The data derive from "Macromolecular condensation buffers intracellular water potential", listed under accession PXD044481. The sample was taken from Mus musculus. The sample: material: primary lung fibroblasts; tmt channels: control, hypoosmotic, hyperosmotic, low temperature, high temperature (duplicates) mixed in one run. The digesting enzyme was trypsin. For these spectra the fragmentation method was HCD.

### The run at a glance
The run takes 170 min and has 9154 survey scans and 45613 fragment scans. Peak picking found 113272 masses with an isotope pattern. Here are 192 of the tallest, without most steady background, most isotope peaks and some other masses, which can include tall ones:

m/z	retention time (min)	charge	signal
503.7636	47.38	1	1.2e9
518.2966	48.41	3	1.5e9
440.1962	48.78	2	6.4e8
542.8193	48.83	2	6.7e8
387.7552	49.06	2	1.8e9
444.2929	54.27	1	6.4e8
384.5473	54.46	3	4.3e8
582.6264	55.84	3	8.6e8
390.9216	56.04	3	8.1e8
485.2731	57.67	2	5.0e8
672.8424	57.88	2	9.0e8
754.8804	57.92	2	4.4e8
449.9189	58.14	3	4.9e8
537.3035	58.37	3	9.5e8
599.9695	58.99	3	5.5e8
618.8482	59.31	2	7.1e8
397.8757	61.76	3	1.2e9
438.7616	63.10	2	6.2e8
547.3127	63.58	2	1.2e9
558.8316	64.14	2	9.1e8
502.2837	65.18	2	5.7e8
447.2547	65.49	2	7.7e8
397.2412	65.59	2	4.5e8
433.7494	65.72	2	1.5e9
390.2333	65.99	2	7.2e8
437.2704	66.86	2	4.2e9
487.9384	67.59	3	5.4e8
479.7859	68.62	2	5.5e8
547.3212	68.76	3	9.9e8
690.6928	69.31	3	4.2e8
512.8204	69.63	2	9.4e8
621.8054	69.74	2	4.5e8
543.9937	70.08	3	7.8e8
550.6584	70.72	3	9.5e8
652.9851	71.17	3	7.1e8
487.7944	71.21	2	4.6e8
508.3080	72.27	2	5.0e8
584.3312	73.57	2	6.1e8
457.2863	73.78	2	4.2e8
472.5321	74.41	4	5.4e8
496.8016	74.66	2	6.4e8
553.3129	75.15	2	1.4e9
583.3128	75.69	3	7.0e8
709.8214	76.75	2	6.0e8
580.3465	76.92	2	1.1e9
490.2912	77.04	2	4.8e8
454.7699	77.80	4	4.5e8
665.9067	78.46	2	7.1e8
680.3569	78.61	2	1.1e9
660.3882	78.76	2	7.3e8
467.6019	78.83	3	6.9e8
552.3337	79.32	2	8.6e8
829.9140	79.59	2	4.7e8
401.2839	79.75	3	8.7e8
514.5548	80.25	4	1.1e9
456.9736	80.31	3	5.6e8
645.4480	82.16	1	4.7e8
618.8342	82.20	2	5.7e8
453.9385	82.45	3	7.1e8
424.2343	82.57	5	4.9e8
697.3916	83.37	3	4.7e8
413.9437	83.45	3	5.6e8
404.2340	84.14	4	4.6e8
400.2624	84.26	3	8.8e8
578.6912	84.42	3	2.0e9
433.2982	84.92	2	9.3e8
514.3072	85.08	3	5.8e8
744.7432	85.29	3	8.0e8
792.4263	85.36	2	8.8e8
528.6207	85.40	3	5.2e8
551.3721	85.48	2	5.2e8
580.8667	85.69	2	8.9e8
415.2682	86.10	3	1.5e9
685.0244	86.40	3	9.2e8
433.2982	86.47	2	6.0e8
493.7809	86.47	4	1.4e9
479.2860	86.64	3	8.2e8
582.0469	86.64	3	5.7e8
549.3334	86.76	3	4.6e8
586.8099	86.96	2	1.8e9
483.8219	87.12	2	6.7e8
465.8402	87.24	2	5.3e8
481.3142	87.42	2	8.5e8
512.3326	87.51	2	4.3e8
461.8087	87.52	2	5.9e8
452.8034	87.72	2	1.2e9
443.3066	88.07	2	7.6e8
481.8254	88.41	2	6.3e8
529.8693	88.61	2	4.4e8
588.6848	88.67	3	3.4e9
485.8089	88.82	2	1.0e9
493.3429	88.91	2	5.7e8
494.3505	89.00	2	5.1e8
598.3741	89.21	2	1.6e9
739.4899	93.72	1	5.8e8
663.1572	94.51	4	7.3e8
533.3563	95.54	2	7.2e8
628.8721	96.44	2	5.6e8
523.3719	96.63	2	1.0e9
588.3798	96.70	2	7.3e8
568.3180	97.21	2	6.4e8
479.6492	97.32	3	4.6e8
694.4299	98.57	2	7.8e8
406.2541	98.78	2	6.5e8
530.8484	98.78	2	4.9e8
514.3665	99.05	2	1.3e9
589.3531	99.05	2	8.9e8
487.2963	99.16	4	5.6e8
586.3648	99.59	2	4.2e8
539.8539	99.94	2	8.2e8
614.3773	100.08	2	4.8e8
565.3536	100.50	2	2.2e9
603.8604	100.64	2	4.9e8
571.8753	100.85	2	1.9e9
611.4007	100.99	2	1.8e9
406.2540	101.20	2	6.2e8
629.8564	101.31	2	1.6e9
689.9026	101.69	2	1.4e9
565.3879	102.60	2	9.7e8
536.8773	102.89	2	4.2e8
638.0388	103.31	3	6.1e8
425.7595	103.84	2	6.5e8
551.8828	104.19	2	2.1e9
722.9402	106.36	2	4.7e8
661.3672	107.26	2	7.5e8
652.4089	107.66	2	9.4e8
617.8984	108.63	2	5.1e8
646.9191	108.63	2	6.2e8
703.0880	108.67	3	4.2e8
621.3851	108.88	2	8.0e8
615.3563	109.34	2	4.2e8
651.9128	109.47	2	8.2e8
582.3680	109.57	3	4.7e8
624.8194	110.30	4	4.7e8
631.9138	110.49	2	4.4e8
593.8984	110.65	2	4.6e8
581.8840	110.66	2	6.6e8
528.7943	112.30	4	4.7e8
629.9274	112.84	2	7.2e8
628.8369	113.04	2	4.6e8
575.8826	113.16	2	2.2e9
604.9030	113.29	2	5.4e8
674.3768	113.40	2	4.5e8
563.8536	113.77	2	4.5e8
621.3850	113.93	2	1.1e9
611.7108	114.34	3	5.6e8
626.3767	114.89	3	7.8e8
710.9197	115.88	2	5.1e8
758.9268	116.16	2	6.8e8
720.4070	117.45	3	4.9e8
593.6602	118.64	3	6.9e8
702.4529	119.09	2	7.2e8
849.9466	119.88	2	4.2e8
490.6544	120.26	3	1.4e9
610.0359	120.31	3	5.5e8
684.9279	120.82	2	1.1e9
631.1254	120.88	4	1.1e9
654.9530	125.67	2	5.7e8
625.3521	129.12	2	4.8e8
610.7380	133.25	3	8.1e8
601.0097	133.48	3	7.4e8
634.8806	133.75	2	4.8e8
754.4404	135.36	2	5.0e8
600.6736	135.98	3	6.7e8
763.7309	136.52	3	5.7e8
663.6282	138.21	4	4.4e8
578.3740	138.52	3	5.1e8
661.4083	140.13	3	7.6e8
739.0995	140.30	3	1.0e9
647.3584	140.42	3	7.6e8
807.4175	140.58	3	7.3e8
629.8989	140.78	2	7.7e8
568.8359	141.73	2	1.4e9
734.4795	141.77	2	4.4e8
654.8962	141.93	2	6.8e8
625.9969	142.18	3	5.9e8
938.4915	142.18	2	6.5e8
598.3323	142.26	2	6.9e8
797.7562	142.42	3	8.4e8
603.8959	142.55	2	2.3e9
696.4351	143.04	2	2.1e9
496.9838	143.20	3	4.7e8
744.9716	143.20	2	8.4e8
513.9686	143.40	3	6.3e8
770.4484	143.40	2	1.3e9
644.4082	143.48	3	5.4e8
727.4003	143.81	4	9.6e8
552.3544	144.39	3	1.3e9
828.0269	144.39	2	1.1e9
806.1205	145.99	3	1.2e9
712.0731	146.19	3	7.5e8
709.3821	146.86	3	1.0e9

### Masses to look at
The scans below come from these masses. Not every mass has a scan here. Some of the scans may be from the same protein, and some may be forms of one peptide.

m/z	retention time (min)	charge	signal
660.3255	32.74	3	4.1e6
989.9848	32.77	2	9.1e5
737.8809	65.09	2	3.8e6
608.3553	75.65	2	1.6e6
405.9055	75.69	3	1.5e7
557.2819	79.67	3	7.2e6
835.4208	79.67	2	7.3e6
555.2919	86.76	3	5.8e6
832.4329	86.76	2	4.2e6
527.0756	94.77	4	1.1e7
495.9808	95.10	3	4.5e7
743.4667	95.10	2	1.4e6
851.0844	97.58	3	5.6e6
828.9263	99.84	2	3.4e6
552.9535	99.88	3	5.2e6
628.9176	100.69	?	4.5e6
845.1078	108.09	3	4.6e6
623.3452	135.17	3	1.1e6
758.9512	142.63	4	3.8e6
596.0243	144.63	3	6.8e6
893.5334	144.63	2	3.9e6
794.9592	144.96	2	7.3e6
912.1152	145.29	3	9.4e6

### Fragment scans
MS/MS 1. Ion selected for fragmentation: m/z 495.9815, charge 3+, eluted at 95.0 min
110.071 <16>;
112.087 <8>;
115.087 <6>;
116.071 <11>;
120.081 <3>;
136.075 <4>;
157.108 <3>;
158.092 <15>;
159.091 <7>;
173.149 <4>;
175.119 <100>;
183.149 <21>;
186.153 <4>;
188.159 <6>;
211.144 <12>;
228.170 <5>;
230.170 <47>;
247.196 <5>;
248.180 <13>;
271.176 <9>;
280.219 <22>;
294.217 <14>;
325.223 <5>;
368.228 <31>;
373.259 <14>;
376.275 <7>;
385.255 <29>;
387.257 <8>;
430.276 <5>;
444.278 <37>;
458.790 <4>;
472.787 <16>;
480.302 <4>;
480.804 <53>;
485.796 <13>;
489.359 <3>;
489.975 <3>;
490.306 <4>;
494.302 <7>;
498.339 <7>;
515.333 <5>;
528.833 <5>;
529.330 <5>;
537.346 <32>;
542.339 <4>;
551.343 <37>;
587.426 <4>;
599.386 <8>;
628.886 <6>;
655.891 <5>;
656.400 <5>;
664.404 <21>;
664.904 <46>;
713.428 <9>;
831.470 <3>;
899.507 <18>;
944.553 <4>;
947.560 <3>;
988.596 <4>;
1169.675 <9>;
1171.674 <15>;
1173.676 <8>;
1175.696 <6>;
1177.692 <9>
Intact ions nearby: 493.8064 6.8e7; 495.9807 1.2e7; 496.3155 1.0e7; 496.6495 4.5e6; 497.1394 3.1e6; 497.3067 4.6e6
Candidate peptides:
1. [+229.1629]-K[+229.1629]WNTIPLR	0.99
Protein: Inactive tyrosine-protein kinase PEAK1 (Peak1, Q69Z38)
Assignments: y1 +R (175.119), y3 +PL (385.255), y4 +I (498.339), y5 +T (599.386), y6 +N (713.428), y7 +W (899.507), b1 +[+229.1629]-K[+229.1629] (587.426), b1 2+ (294.217), b2 2+ +W (387.257), b3 2+ +N (444.278), b4 +T (988.596), b5 2+ +I (551.343), y1-H2O (157.108), y1-NH3 (158.092), y2-NH3 (271.176), y3-NH3 (368.228), b4-H2O 2+ (485.796), b5-H2O 2+ (542.339), prec-H2O 3+ (489.975), prec-NH3 3+ (490.306), internal IP-CO (183.149), internal IP (211.144), imm(R-NH3) (112.087), imm(W) (159.091), cleaved tag (230.170)

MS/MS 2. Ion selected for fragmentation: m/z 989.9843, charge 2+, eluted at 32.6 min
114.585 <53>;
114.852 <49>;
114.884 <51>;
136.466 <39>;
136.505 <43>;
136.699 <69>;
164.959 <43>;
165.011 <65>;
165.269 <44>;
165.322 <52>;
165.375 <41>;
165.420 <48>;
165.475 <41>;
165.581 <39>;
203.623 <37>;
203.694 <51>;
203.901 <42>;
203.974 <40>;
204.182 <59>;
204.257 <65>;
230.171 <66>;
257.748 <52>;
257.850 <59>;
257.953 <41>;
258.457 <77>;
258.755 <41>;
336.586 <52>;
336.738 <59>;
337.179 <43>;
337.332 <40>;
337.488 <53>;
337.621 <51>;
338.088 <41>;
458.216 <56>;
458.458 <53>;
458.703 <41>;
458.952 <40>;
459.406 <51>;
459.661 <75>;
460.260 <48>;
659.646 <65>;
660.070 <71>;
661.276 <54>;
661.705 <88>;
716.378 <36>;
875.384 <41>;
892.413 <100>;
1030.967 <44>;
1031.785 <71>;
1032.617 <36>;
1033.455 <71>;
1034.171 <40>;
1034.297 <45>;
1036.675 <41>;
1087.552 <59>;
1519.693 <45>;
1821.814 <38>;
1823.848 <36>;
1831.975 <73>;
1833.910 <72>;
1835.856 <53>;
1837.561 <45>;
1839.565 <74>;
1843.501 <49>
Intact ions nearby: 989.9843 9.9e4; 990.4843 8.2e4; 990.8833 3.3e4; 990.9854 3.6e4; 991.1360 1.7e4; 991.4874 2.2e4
Candidate peptides:
1. [+229.1629]-TEGAQGSQVPGSSSNSTR	0.60
2. another sequence or form	0.40
Protein: Inactive tyrosine-protein kinase PEAK1 (Peak1, Q69Z38), if the peptide is right
Assignments: y9 (892.413), y16 (1519.693), b2 +[+229.1629]-TE (460.260), b5 +GAQ (716.378), b9 (1087.552), y9-NH3 (875.384), cleaved tag (230.171)

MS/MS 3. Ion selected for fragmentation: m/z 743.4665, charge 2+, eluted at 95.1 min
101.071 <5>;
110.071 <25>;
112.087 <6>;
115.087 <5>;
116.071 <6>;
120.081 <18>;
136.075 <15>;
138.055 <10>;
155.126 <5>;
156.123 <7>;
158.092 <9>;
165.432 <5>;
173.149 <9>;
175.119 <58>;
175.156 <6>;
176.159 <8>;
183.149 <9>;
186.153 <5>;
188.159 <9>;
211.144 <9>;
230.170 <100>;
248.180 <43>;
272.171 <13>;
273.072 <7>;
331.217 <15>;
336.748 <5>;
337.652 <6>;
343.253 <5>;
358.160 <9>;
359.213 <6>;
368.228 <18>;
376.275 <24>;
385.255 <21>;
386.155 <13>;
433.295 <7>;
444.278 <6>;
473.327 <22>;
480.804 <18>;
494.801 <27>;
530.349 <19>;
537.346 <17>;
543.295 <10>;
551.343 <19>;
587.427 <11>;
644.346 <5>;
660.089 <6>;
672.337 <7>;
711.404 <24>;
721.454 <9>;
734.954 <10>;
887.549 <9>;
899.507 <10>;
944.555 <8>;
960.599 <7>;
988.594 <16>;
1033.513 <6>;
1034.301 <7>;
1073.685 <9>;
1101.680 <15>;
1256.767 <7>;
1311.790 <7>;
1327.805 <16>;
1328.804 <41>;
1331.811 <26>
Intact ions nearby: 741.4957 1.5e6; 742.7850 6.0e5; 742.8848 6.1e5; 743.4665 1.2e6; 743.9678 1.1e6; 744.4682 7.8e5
Same neutral mass as scan 1, at another charge and at about the same time. The peaks in common include that scan's b1, b4, b5 2+, y1, y3 and y7.
Candidate peptides:
1. [+229.1629]-K[+229.1629]WNTIPLR	0.95
Protein: Inactive tyrosine-protein kinase PEAK1 (Peak1, Q69Z38)
Assignments: y1 +R (175.119), y3 +PL (385.255), y7 (899.507), b1 +[+229.1629]-K[+229.1629] (587.427), b3 +WN (887.549), b4 +T (988.594), b4 2+ (494.801), b5 +I (1101.680), b5 2+ (551.343), y1-NH3 (158.092), y3-NH3 (368.228), a4 (960.599), a5 (1073.685), prec-NH3 2+ (734.954), imm(R-NH3) (112.087), cleaved tag (230.170)

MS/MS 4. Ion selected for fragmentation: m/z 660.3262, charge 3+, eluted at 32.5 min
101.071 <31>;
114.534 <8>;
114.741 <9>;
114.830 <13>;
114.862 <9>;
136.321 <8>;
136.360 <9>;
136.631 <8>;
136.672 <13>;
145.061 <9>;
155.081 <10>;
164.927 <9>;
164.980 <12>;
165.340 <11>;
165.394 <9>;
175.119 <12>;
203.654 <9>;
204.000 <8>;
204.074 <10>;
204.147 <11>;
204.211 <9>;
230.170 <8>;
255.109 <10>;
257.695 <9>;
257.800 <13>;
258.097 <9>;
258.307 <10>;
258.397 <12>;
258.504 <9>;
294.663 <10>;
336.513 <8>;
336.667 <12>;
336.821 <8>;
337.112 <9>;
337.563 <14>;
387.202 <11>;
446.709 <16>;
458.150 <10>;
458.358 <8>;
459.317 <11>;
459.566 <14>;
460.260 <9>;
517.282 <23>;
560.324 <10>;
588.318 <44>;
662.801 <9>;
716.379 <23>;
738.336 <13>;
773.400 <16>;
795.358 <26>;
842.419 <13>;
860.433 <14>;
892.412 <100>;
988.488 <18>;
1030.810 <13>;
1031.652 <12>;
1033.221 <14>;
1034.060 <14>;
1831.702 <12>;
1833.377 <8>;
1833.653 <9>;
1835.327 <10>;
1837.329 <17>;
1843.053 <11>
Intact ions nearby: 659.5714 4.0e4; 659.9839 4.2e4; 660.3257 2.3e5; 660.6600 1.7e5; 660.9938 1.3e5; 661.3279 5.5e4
Candidate peptides:
1. [+229.1629]-TEGAQGSQVPGSSSNSTR	0.99
Protein: Inactive tyrosine-protein kinase PEAK1 (Peak1, Q69Z38)
Assignments: y1 +R (175.119), y7 (738.336), y8 +G (795.358), y9 +P (892.412), y9 2+ (446.709), b2 +[+229.1629]-TE (460.260), b3 +G (517.282), b4 +A (588.318), b5 +Q (716.379), b6 +G (773.400), b7 +S (860.433), b8 +Q (988.488), b7-H2O (842.419), a4 (560.324), imm(Q) (101.071), cleaved tag (230.170)

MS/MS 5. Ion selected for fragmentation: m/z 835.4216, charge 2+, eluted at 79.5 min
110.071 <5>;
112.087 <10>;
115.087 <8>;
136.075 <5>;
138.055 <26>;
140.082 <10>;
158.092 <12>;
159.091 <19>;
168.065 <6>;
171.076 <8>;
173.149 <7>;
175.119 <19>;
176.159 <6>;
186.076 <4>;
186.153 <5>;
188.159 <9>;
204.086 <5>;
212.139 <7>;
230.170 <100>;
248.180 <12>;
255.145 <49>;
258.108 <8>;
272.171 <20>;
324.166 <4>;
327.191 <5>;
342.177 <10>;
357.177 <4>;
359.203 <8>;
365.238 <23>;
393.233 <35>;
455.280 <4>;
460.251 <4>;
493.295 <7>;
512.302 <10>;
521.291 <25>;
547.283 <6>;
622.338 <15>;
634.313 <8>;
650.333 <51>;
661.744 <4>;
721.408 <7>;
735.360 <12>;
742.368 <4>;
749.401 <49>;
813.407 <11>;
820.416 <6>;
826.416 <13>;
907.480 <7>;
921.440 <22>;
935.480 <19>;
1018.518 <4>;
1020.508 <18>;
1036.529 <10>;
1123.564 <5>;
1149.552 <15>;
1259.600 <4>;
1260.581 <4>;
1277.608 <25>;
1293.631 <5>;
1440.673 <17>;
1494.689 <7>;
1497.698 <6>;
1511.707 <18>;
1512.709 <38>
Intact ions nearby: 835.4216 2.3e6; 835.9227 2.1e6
Candidate peptides:
1. [+229.1629]-YQEVWTSSTSPR	0.99
Protein: Inactive tyrosine-protein kinase PEAK1 (Peak1, Q69Z38)
Assignments: y1 +R (175.119), y2 +P (272.171), y3 +S (359.203), y4 +T (460.251), y5 +S (547.283), y6 +S (634.313), y7 +T (735.360), y8 +W (921.440), y9 +V (1020.508), y10 +E (1149.552), y11 +Q (1277.608), b1 +[+229.1629]-Y (393.233), b2 +Q (521.291), b3 +E (650.333), b4 +V (749.401), b5 +W (935.480), b6 +T (1036.529), b7 +S (1123.564), y1-NH3 (158.092), y2-NH3 (255.145), y3-NH3 (342.177), y11-H2O (1259.600), y11-NH3 (1260.581), b6-H2O (1018.518), b9-H2O (1293.631), a1 (365.238), a2 (493.295), a3 (622.338), a4 (721.408), a5 (907.480), prec-H2O 2+ (826.416), internal QE (258.108), internal QEV (357.177), imm(R-NH3) (112.087), imm(Y) (136.075), imm(W) (159.091), cleaved tag (230.170)

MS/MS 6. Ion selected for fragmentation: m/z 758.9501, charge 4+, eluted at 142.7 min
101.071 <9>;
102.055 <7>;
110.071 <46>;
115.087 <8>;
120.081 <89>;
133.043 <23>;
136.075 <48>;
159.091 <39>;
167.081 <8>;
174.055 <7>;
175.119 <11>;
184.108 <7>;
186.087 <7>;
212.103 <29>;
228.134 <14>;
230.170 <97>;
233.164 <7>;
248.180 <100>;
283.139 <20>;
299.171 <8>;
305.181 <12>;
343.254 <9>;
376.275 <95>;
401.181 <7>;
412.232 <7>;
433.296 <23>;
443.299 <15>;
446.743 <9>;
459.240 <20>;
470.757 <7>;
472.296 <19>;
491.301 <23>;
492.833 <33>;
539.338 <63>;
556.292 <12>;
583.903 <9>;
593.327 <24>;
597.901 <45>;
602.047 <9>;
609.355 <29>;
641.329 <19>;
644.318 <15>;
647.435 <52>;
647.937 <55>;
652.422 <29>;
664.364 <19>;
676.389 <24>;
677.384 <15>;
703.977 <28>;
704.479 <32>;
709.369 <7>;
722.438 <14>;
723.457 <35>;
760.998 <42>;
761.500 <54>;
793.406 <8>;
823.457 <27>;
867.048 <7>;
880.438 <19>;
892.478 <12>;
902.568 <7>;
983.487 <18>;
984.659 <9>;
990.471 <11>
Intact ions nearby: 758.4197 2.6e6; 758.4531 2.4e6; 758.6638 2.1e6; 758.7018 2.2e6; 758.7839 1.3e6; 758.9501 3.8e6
Candidate peptides:
1. [+229.1629]-NAIK[+229.1629]VPIVINPN[+0.9840]AYDNLAIYK[+229.1629] picked at isotope +1	0.55
2. [+229.1629]-NAIK[+229.1629]VPIVIN[+0.9840]PNAYDNLAIYK[+229.1629] picked at isotope +1	0.15
3. [+229.1629]-NAIK[+229.1629]VPIVINPNAYDN[+0.9840]LAIYK[+229.1629] picked at isotope +1	0.15
4. another sequence or form	0.15
Protein: Inactive tyrosine-protein kinase PEAK1 (Peak1, Q69Z38)
Assignments, taking the likeliest candidate: y1 +K[+229.1629] (376.275), y2 +Y (539.338), y3 +I (652.422), y4 +A (723.457), b4 2+ (443.299), b5 +V (984.659), b5 2+ (492.833), b7 2+ +PI (597.901), b8 2+ +V (647.435), b9 2+ +I (703.977), b10 2+ +N (760.998), internal NLA (299.171), imm(Y) (136.075), cleaved tag (230.170), b8 2+ 13C (647.937), b9 2+ 13C (704.479), b10 2+ 13C (761.500)

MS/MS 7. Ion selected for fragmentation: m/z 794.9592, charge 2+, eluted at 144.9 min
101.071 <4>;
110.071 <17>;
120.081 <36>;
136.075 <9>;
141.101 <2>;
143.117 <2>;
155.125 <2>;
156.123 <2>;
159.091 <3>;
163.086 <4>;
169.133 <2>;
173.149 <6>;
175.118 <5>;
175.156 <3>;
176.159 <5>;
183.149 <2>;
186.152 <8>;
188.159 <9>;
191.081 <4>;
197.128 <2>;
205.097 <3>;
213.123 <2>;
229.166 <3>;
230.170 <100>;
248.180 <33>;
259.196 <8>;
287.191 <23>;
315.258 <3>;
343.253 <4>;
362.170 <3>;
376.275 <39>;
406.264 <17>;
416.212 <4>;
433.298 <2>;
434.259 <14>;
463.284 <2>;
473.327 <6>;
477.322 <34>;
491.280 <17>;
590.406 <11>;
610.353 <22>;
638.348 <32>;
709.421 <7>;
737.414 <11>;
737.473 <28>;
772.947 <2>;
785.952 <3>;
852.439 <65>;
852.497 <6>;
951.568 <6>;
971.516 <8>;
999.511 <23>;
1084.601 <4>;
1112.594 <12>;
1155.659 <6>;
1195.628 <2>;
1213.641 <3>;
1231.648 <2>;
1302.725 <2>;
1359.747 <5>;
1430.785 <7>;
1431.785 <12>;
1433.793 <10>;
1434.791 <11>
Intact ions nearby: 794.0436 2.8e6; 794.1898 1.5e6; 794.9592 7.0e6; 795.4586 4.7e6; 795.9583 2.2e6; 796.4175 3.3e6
Candidate peptides:
1. [+229.1629]-GFGFVDFITK[+229.1629]	0.99
Protein: Probable RNA-binding protein 19 (Rbm19, Q8R3C6)
Assignments: y1 +K[+229.1629] (376.275), y2 +T (477.322), y3 +I (590.406), y4 +F (737.473), y5 +D (852.497), y6 +V (951.568), y8 +GF (1155.659), y9 +F (1302.725), b1 +[+229.1629]-G (287.191), b2 +F (434.259), b3 +G (491.280), b4 +F (638.348), b5 +V (737.414), b6 +D (852.439), b7 +F (999.511), b8 +I (1112.594), b9 +T (1213.641), b9-H2O (1195.628), a1 (259.196), a2 (406.264), a3 (463.284), a4 (610.353), a5 (709.421), a7 (971.516), a8 (1084.601), prec-H2O 2+ (785.952), internal FG (205.097), internal FVD (362.170), imm(F) (120.081), cleaved tag (230.170)

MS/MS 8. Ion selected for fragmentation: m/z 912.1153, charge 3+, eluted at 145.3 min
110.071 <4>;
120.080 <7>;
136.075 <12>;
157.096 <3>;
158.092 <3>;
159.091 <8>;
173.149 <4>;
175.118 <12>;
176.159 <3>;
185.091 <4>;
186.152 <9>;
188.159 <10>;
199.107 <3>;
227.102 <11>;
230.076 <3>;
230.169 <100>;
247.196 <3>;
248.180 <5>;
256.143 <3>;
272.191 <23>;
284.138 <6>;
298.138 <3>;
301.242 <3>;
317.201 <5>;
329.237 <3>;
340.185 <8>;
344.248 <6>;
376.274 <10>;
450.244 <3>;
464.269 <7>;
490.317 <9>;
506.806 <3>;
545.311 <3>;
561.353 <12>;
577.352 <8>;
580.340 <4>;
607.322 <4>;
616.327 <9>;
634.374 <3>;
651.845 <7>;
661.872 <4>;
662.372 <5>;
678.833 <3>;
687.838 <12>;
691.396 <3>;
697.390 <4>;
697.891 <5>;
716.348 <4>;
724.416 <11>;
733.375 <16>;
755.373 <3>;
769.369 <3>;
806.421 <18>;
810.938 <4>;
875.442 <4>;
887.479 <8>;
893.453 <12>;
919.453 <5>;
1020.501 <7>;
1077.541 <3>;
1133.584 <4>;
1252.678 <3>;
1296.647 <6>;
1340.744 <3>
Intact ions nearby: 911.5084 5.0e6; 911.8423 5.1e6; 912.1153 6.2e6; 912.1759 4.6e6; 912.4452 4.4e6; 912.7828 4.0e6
Candidate peptides:
1. [+229.1629]-SFLGGDSPSM[+15.9949]VDYLTWPWFQR	0.90
Protein: Glutathione S-transferase omega-1 (Gsto1, O09131)
Assignments: y1 +R (175.118), y3 +FQ (450.244), y5 +PW (733.375), y6 +W (919.453), y7 +T (1020.501), y8 +L (1133.584), y9 +Y (1296.647), b1 +[+229.1629]-S (317.201), b2 +F (464.269), b3 +L (577.352), b4 +G (634.374), b5 +G (691.396), b6 +D (806.421), b7 +S (893.453), b9 +PS (1077.541), y1-NH3 (158.092), y5-NH3 (716.348), b7-H2O (875.442), internal GGD (230.076), imm(F) (120.080), imm(Y) (136.075), imm(W) (159.091), cleaved tag (230.169)

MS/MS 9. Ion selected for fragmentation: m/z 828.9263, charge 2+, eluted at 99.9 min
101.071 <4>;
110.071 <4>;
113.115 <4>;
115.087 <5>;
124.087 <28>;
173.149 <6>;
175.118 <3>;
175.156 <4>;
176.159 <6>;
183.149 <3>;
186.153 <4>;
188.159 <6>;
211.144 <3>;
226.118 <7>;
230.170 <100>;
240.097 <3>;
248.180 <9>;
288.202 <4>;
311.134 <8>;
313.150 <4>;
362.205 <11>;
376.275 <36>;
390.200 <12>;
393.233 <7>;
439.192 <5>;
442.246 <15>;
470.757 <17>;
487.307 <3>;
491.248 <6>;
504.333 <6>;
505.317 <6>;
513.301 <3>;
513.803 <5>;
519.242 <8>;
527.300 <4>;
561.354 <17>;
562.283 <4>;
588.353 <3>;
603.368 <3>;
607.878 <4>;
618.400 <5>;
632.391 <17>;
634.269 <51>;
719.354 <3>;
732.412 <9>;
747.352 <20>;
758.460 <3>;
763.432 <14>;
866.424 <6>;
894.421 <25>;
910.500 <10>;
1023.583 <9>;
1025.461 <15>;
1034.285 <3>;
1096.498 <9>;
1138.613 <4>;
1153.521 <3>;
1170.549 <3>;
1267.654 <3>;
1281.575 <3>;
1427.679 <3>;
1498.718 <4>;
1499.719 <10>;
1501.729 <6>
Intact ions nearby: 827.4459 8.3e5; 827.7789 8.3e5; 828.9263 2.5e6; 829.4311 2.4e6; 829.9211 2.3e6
Candidate peptides:
1. [+229.1629]-C[+57.0215]EDLFMAGQK[+229.1629]	0.99
Protein: Inactive tyrosine-protein kinase PEAK1 (Peak1, Q69Z38)
Assignments: y1 +K[+229.1629] (376.275), y2 +Q (504.333), y3 +G (561.354), y4 +A (632.391), y5 +M (763.432), y6 +F (910.500), y7 +L (1023.583), y8 +D (1138.613), y9 +E (1267.654), b1 +[+229.1629]-C[+57.0215] (390.200), b2 +E (519.242), b3 +D (634.269), b4 +L (747.352), b5 +F (894.421), b6 +M (1025.461), b7 +A (1096.498), b8 +G (1153.521), b9 +Q (1281.575), y2-NH3 (487.307), a1 (362.205), a2 (491.248), a4 (719.354), a5 (866.424), imm(Q) (101.071), cleaved tag (230.170)

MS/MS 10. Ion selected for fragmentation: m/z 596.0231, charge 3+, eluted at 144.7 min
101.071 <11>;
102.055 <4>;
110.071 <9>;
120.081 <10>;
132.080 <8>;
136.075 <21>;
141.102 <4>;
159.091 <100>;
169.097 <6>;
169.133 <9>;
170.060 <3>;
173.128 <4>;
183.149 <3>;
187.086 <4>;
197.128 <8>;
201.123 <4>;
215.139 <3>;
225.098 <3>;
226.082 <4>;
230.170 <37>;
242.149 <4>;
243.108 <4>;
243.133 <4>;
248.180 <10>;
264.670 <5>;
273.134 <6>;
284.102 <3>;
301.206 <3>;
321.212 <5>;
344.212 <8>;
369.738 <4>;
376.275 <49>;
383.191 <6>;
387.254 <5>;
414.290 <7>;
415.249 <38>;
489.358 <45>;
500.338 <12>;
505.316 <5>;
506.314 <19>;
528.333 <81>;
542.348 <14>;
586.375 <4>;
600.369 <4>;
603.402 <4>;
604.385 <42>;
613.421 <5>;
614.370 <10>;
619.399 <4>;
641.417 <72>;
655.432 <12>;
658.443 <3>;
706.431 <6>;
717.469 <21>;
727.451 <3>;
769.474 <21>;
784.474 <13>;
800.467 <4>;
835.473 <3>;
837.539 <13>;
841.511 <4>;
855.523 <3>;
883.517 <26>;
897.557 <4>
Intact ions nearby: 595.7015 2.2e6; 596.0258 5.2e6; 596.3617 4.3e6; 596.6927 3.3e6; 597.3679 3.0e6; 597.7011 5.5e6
Candidate peptides:
1. [+229.1629]-NALLQNWLDIK[+229.1629]	0.99
Protein: Inactive tyrosine-protein kinase PEAK1 (Peak1, Q69Z38)
Assignments: y1 +K[+229.1629] (376.275), y2 +I (489.358), y3 +D (604.385), y4 +L (717.469), b1 +[+229.1629]-N (344.212), b2 +A (415.249), b3 +L (528.333), b4 +L (641.417), b5 +Q (769.474), b6 +N (883.517), y3-H2O (586.375), a2 (387.254), a3 (500.338), a4 (613.421), a6 (855.523), internal LQ (242.149), internal QN (243.108), imm(Q) (101.071), imm(W) (159.091), cleaved tag (230.170)

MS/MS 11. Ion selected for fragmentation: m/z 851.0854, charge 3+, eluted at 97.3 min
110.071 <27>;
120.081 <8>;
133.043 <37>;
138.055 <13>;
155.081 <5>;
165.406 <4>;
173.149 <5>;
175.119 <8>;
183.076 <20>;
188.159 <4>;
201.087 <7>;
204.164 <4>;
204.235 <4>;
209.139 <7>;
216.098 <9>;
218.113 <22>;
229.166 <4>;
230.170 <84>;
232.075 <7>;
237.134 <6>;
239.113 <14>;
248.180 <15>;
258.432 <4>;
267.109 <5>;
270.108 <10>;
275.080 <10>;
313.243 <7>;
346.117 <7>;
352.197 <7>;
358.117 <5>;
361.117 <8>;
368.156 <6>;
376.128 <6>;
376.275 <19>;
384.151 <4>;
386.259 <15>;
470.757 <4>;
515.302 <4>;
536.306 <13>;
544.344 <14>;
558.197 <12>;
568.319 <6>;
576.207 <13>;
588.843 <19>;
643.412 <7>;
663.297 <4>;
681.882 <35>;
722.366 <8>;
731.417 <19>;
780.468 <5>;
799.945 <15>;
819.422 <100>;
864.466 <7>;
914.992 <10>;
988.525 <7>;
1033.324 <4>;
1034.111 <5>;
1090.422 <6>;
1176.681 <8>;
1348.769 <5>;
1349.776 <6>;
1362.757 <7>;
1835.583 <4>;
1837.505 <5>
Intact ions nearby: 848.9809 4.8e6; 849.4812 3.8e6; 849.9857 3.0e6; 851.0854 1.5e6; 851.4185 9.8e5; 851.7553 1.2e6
Candidate peptides:
1. [+42.0106]-SAC[+57.0215]NTFTEHVWK[+229.1629]PGEC[+57.0215]K[+229.1629]	0.99
Protein: Inactive tyrosine-protein kinase PEAK1 (Peak1, Q69Z38)
Assignments: y1 +K[+229.1629] (376.275), y2 +C[+57.0215] (536.306), y4 +GE (722.366), y5 +P (819.422), y6 +K[+229.1629] (1176.681), y6 2+ (588.843), y7 +W (1362.757), y7 2+ (681.882), y8 2+ +V (731.417), y9 2+ +H (799.945), y10 2+ +E (864.466), y11 2+ +T (914.992), y12 2+ +F (988.525), b2 +[+42.0106]-SA (201.087), b3 +C[+57.0215] (361.117), b5 +NT (576.207), b9 (1090.422), b2-H2O (183.076), b5-H2O (558.197), internal PG (155.081), internal HV-CO (209.139), internal NT (216.098), internal AC[+57.0215] (232.075), internal HV (237.134), internal EH-CO (239.113), internal EH (267.109), internal C[+57.0215]N (275.080), internal AC[+57.0215]N (346.117), internal C[+57.0215]NT-H2O (358.117), internal TEH (368.156), internal C[+57.0215]NT (376.128), internal WK[+229.1629] (544.344), internal VWK[+229.1629] (643.412), internal HVWK[+229.1629] (780.468), imm(H) (110.071), imm(F) (120.081), imm(C(cam)) (133.043), cleaved tag (230.170)

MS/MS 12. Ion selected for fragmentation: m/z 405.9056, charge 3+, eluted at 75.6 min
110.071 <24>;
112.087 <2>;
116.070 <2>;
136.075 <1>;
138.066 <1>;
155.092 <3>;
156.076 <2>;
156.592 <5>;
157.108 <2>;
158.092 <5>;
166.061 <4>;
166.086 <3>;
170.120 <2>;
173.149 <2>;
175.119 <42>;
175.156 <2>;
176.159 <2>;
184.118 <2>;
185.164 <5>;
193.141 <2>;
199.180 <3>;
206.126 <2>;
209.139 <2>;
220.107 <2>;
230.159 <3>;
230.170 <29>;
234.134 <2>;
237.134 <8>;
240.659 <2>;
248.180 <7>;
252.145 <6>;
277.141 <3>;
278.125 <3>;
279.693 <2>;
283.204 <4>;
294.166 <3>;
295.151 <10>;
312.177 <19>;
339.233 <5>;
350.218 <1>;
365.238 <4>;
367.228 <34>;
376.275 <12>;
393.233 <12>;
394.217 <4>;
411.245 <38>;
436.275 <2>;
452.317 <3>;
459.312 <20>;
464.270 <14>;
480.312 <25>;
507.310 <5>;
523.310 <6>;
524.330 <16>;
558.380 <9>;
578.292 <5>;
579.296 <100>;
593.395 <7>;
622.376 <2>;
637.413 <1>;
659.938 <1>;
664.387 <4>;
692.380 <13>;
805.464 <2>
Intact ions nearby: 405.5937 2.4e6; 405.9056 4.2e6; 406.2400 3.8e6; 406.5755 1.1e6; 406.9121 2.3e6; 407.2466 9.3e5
Candidate peptides:
1. [+229.1629]-YADIIVHR	0.99
Protein: Exosome complex exonuclease RRP44 (Dis3, Q9CSH3)
Assignments: y1 +R (175.119), y2 +H (312.177), y2 2+ (156.592), y3 +V (411.245), y3 2+ (206.126), y4 +I (524.330), y5 +I (637.413), b1 +[+229.1629]-Y (393.233), b2 +A (464.270), b3 +D (579.296), b4 +I (692.380), b5 +I (805.464), y1-H2O (157.108), y1-NH3 (158.092), y2-H2O (294.166), y2-NH3 (295.151), y3-NH3 (394.217), a1 (365.238), a2 (436.275), a4 (664.387), internal VH-CO (209.139), internal VH (237.134), internal IVH (350.218), imm(H) (110.071), imm(R-NH3) (112.087), imm(Y) (136.075), cleaved tag (230.170)

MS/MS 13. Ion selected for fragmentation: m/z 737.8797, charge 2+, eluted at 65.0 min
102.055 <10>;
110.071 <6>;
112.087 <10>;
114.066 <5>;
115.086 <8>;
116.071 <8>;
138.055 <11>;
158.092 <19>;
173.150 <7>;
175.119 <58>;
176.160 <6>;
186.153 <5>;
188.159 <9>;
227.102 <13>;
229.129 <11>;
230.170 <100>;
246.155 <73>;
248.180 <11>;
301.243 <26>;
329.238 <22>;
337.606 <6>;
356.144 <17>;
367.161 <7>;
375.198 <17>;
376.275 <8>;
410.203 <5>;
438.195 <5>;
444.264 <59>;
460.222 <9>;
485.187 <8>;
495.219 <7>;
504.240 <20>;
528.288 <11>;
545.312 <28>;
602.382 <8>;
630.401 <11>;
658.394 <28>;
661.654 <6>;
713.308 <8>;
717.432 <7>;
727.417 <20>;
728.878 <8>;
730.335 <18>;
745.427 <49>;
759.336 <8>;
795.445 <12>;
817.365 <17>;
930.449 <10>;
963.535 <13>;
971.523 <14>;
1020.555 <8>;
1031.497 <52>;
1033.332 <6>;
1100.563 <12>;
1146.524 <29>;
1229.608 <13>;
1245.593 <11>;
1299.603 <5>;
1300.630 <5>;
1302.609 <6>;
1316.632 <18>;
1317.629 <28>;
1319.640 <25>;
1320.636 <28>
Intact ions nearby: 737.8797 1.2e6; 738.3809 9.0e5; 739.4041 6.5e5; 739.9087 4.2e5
Candidate peptides:
1. [+229.1629]-VDTLSPEEEAR	0.99
Protein: Cell growth regulator with EF hand domain protein 1 (Cgref1, Q8R1U2)
Assignments: y1 +R (175.119), y2 +A (246.155), y3 +E (375.198), y4 +E (504.240), y6 +PE (730.335), y7 +S (817.365), y8 +L (930.449), y9 +T (1031.497), y10 +D (1146.524), b1 +[+229.1629]-V (329.238), b2 +D (444.264), b3 +T (545.312), b4 +L (658.394), b5 +S (745.427), b7 +PE (971.523), b8 +E (1100.563), b9 +E (1229.608), y1-NH3 (158.092), y2-NH3 (229.129), y6-NH3 (713.308), b5-H2O (727.417), a1 (301.243), a4 (630.401), a5 (717.432), prec-H2O 2+ (728.878), internal PE (227.102), internal PEE (356.144), internal PEEE (485.187), imm(E) (102.055), imm(R-NH3) (112.087), cleaved tag (230.170)

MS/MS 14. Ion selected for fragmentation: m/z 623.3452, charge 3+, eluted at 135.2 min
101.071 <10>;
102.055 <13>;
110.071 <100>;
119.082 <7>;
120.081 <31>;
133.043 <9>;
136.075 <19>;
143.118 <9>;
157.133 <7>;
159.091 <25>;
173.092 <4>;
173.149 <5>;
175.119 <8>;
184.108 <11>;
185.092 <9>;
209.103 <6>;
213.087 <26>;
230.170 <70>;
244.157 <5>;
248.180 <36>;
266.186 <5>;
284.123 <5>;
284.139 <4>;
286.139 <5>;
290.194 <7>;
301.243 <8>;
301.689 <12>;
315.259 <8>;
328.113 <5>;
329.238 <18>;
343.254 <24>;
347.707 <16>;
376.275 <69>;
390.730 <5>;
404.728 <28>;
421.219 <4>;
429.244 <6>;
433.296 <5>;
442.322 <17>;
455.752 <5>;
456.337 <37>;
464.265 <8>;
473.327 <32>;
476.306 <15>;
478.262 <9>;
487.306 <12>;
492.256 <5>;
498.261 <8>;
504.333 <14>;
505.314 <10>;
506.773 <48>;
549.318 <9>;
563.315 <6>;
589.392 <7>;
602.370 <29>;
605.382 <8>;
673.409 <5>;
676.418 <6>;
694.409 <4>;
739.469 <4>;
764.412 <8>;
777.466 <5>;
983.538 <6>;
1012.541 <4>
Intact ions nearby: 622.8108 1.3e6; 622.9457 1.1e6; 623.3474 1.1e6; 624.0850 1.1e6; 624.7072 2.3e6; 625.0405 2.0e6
Candidate peptides:
1. [+229.1629]-LLPWEDPDAPEK[+229.1629]	0.99
Protein: Inactive tyrosine-protein kinase PEAK1 (Peak1, Q69Z38)
Assignments: y1 +K[+229.1629] (376.275), y2 +E (505.314), y3 +P (602.370), y3 2+ (301.689), y4 +A (673.409), b1 +[+229.1629]-L (343.254), b2 +L (456.337), b4 +PW (739.469), b6 +ED (983.538), y2-H2O (487.306), y2-H2O 2+ (244.157), a1 (315.259), internal PDA (284.123), internal DPD (328.113), imm(E) (102.055), imm(W) (159.091), cleaved tag (230.170)

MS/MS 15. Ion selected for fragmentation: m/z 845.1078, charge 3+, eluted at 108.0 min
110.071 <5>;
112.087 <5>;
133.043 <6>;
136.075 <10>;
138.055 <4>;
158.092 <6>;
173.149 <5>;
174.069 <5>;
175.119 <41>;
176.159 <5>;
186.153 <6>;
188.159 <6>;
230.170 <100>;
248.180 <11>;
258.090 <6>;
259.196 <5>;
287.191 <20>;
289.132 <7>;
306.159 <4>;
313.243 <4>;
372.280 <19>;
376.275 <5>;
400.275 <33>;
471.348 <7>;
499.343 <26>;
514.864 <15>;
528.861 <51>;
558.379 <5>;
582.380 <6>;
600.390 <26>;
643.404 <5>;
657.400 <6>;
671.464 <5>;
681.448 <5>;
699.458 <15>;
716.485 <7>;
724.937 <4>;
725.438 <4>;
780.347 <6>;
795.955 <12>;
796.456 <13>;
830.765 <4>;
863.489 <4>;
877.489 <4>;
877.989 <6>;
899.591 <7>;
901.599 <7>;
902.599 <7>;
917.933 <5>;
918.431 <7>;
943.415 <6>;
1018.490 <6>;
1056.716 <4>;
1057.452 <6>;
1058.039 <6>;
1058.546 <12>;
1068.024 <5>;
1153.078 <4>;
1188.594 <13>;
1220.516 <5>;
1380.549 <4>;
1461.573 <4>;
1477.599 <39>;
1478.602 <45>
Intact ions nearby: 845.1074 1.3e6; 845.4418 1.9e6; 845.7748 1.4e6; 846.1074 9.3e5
Candidate peptides:
1. [+229.1629]-GLVTVK[+229.1629]PC[+57.0215]YNYC[+57.0215]SNIMR	0.99
Protein: Glypican-4 (Gpc4, P51655)
Assignments: y1 +R (175.119), y2 +M (306.159), y6 (780.347), y7 +Y (943.415), y8 +N (1057.452), y9 +Y (1220.516), y10 +C[+57.0215] (1380.549), y11 +P (1477.599), y12 2+ +K[+229.1629] (917.933), b1 +[+229.1629]-G (287.191), b2 +L (400.275), b3 +V (499.343), b4 +T (600.390), b5 +V (699.458), b6 +K[+229.1629] (1056.716), b6 2+ (528.861), b8 2+ +PC[+57.0215] (657.400), b10 2+ +YN (795.955), b11 2+ +Y (877.489), b14 2+ +C[+57.0215]SN (1058.039), y1-NH3 (158.092), y2-NH3 (289.132), b4-H2O (582.380), b5-H2O (681.448), a1 (259.196), a2 (372.280), a3 (471.348), a5 (671.464), internal PC[+57.0215] (258.090), internal TVK[+229.1629] (558.379), imm(R-NH3) (112.087), imm(C(cam)) (133.043), imm(Y) (136.075), cleaved tag (230.170), b10 2+ 13C (796.456), b11 2+ 13C (877.989), y12 2+ 13C (918.431), b14 2+ 13C (1058.546), y11 13C (1478.602)

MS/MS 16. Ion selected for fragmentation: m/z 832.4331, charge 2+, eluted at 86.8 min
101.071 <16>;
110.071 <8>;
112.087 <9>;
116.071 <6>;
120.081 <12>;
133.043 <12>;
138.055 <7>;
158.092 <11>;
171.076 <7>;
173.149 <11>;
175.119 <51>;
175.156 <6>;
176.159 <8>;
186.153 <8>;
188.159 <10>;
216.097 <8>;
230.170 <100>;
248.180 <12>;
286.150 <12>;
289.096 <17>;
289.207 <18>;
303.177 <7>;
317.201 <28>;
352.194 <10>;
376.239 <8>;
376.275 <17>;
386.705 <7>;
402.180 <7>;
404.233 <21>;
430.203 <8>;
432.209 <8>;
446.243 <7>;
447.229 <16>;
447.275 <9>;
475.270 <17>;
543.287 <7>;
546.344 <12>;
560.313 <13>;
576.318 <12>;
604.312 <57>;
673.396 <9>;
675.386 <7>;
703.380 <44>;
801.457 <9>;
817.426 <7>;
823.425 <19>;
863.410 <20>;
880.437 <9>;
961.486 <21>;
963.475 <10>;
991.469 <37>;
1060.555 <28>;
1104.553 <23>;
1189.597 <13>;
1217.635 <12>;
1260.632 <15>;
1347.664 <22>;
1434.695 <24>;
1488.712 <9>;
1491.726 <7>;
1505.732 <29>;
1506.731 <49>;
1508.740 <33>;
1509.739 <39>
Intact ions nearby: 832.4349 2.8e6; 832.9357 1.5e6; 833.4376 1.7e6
Candidate peptides:
1. [+229.1629]-SSAEVC[+57.0215]QLLGSQR	0.99
Protein: Protein HEG homolog 1 (Heg1, E9Q7X6)
Assignments: y1 +R (175.119), y2 +Q (303.177), y4 +GS (447.229), y5 +L (560.313), y6 +L (673.396), y7 +Q (801.457), y8 +C[+57.0215] (961.486), y9 +V (1060.555), y10 +E (1189.597), y11 +A (1260.632), y12 +S (1347.664), b1 +[+229.1629]-S (317.201), b2 +S (404.233), b3 +A (475.270), b4 +E (604.312), b5 +V (703.380), b6 +C[+57.0215] (863.410), b7 +Q (991.469), b8 +L (1104.553), b9 +L (1217.635), y1-NH3 (158.092), y2-NH3 (286.150), y4-NH3 (430.203), y5-NH3 (543.287), a1 (289.207), a2 (376.239), a3 (447.275), a4 (576.318), a5 (675.386), a7 (963.475), prec-H2O 2+ (823.425), internal SQ (216.097), internal C[+57.0215]Q (289.096), internal C[+57.0215]QL (402.180), imm(Q) (101.071), imm(R-NH3) (112.087), imm(C(cam)) (133.043), cleaved tag (230.170)

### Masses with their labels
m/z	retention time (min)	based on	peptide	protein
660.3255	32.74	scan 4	[+229.1629]-TEGAQGSQVPGSSSNSTR	Peak1
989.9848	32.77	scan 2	[+229.1629]-TEGAQGSQVPGSSSNSTR (uncertain)	Peak1, if the peptide is right
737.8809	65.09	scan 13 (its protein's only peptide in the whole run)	[+229.1629]-VDTLSPEEEAR	Cgref1 (rests on one peptide)
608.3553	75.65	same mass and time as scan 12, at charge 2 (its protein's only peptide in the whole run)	[+229.1629]-YADIIVHR	Dis3 (rests on one peptide)
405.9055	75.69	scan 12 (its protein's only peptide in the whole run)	[+229.1629]-YADIIVHR	Dis3 (rests on one peptide)
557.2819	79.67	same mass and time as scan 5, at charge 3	[+229.1629]-YQEVWTSSTSPR	Peak1
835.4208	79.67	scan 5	[+229.1629]-YQEVWTSSTSPR	Peak1
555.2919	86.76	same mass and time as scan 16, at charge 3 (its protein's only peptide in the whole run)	[+229.1629]-SSAEVC[+57.0215]QLLGSQR	Heg1 (rests on one peptide)
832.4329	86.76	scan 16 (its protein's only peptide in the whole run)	[+229.1629]-SSAEVC[+57.0215]QLLGSQR	Heg1 (rests on one peptide)
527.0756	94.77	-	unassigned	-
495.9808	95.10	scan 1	[+229.1629]-K[+229.1629]WNTIPLR	Peak1
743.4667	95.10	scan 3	[+229.1629]-K[+229.1629]WNTIPLR	Peak1
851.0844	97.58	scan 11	[+42.0106]-SAC[+57.0215]NTFTEHVWK[+229.1629]PGEC[+57.0215]K[+229.1629]	Peak1
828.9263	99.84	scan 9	[+229.1629]-C[+57.0215]EDLFMAGQK[+229.1629]	Peak1
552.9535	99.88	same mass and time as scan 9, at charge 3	[+229.1629]-C[+57.0215]EDLFMAGQK[+229.1629]	Peak1
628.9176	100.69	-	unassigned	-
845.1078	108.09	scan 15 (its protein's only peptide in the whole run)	[+229.1629]-GLVTVK[+229.1629]PC[+57.0215]YNYC[+57.0215]SNIMR	Gpc4 (rests on one peptide)
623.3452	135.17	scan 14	[+229.1629]-LLPWEDPDAPEK[+229.1629]	Peak1
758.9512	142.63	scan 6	[+229.1629]-NAIK[+229.1629]VPIVINPN[+0.9840]AYDNLAIYK[+229.1629] picked at isotope +1 (uncertain)	Peak1
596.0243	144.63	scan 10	[+229.1629]-NALLQNWLDIK[+229.1629]	Peak1
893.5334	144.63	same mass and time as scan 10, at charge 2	[+229.1629]-NALLQNWLDIK[+229.1629]	Peak1
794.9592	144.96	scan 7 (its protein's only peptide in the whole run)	[+229.1629]-GFGFVDFITK[+229.1629]	Rbm19 (rests on one peptide)
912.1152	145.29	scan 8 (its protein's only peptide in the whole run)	[+229.1629]-SFLGGDSPSM[+15.9949]VDYLTWPWFQR	Gsto1 (rests on one peptide)

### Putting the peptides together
- Scans 1, 3, 4, 5, 6, 9, 10, 11 and 14: 8 peptides of Inactive tyrosine-protein kinase PEAK1 (Peak1, Q69Z38). These scans cover residues 2-18, 291-298, 528-539, 619-639, 742-759, 1294-1303, 1391-1402 and 1677-1687 of its 1735 residues. Scan 2 may belong here too.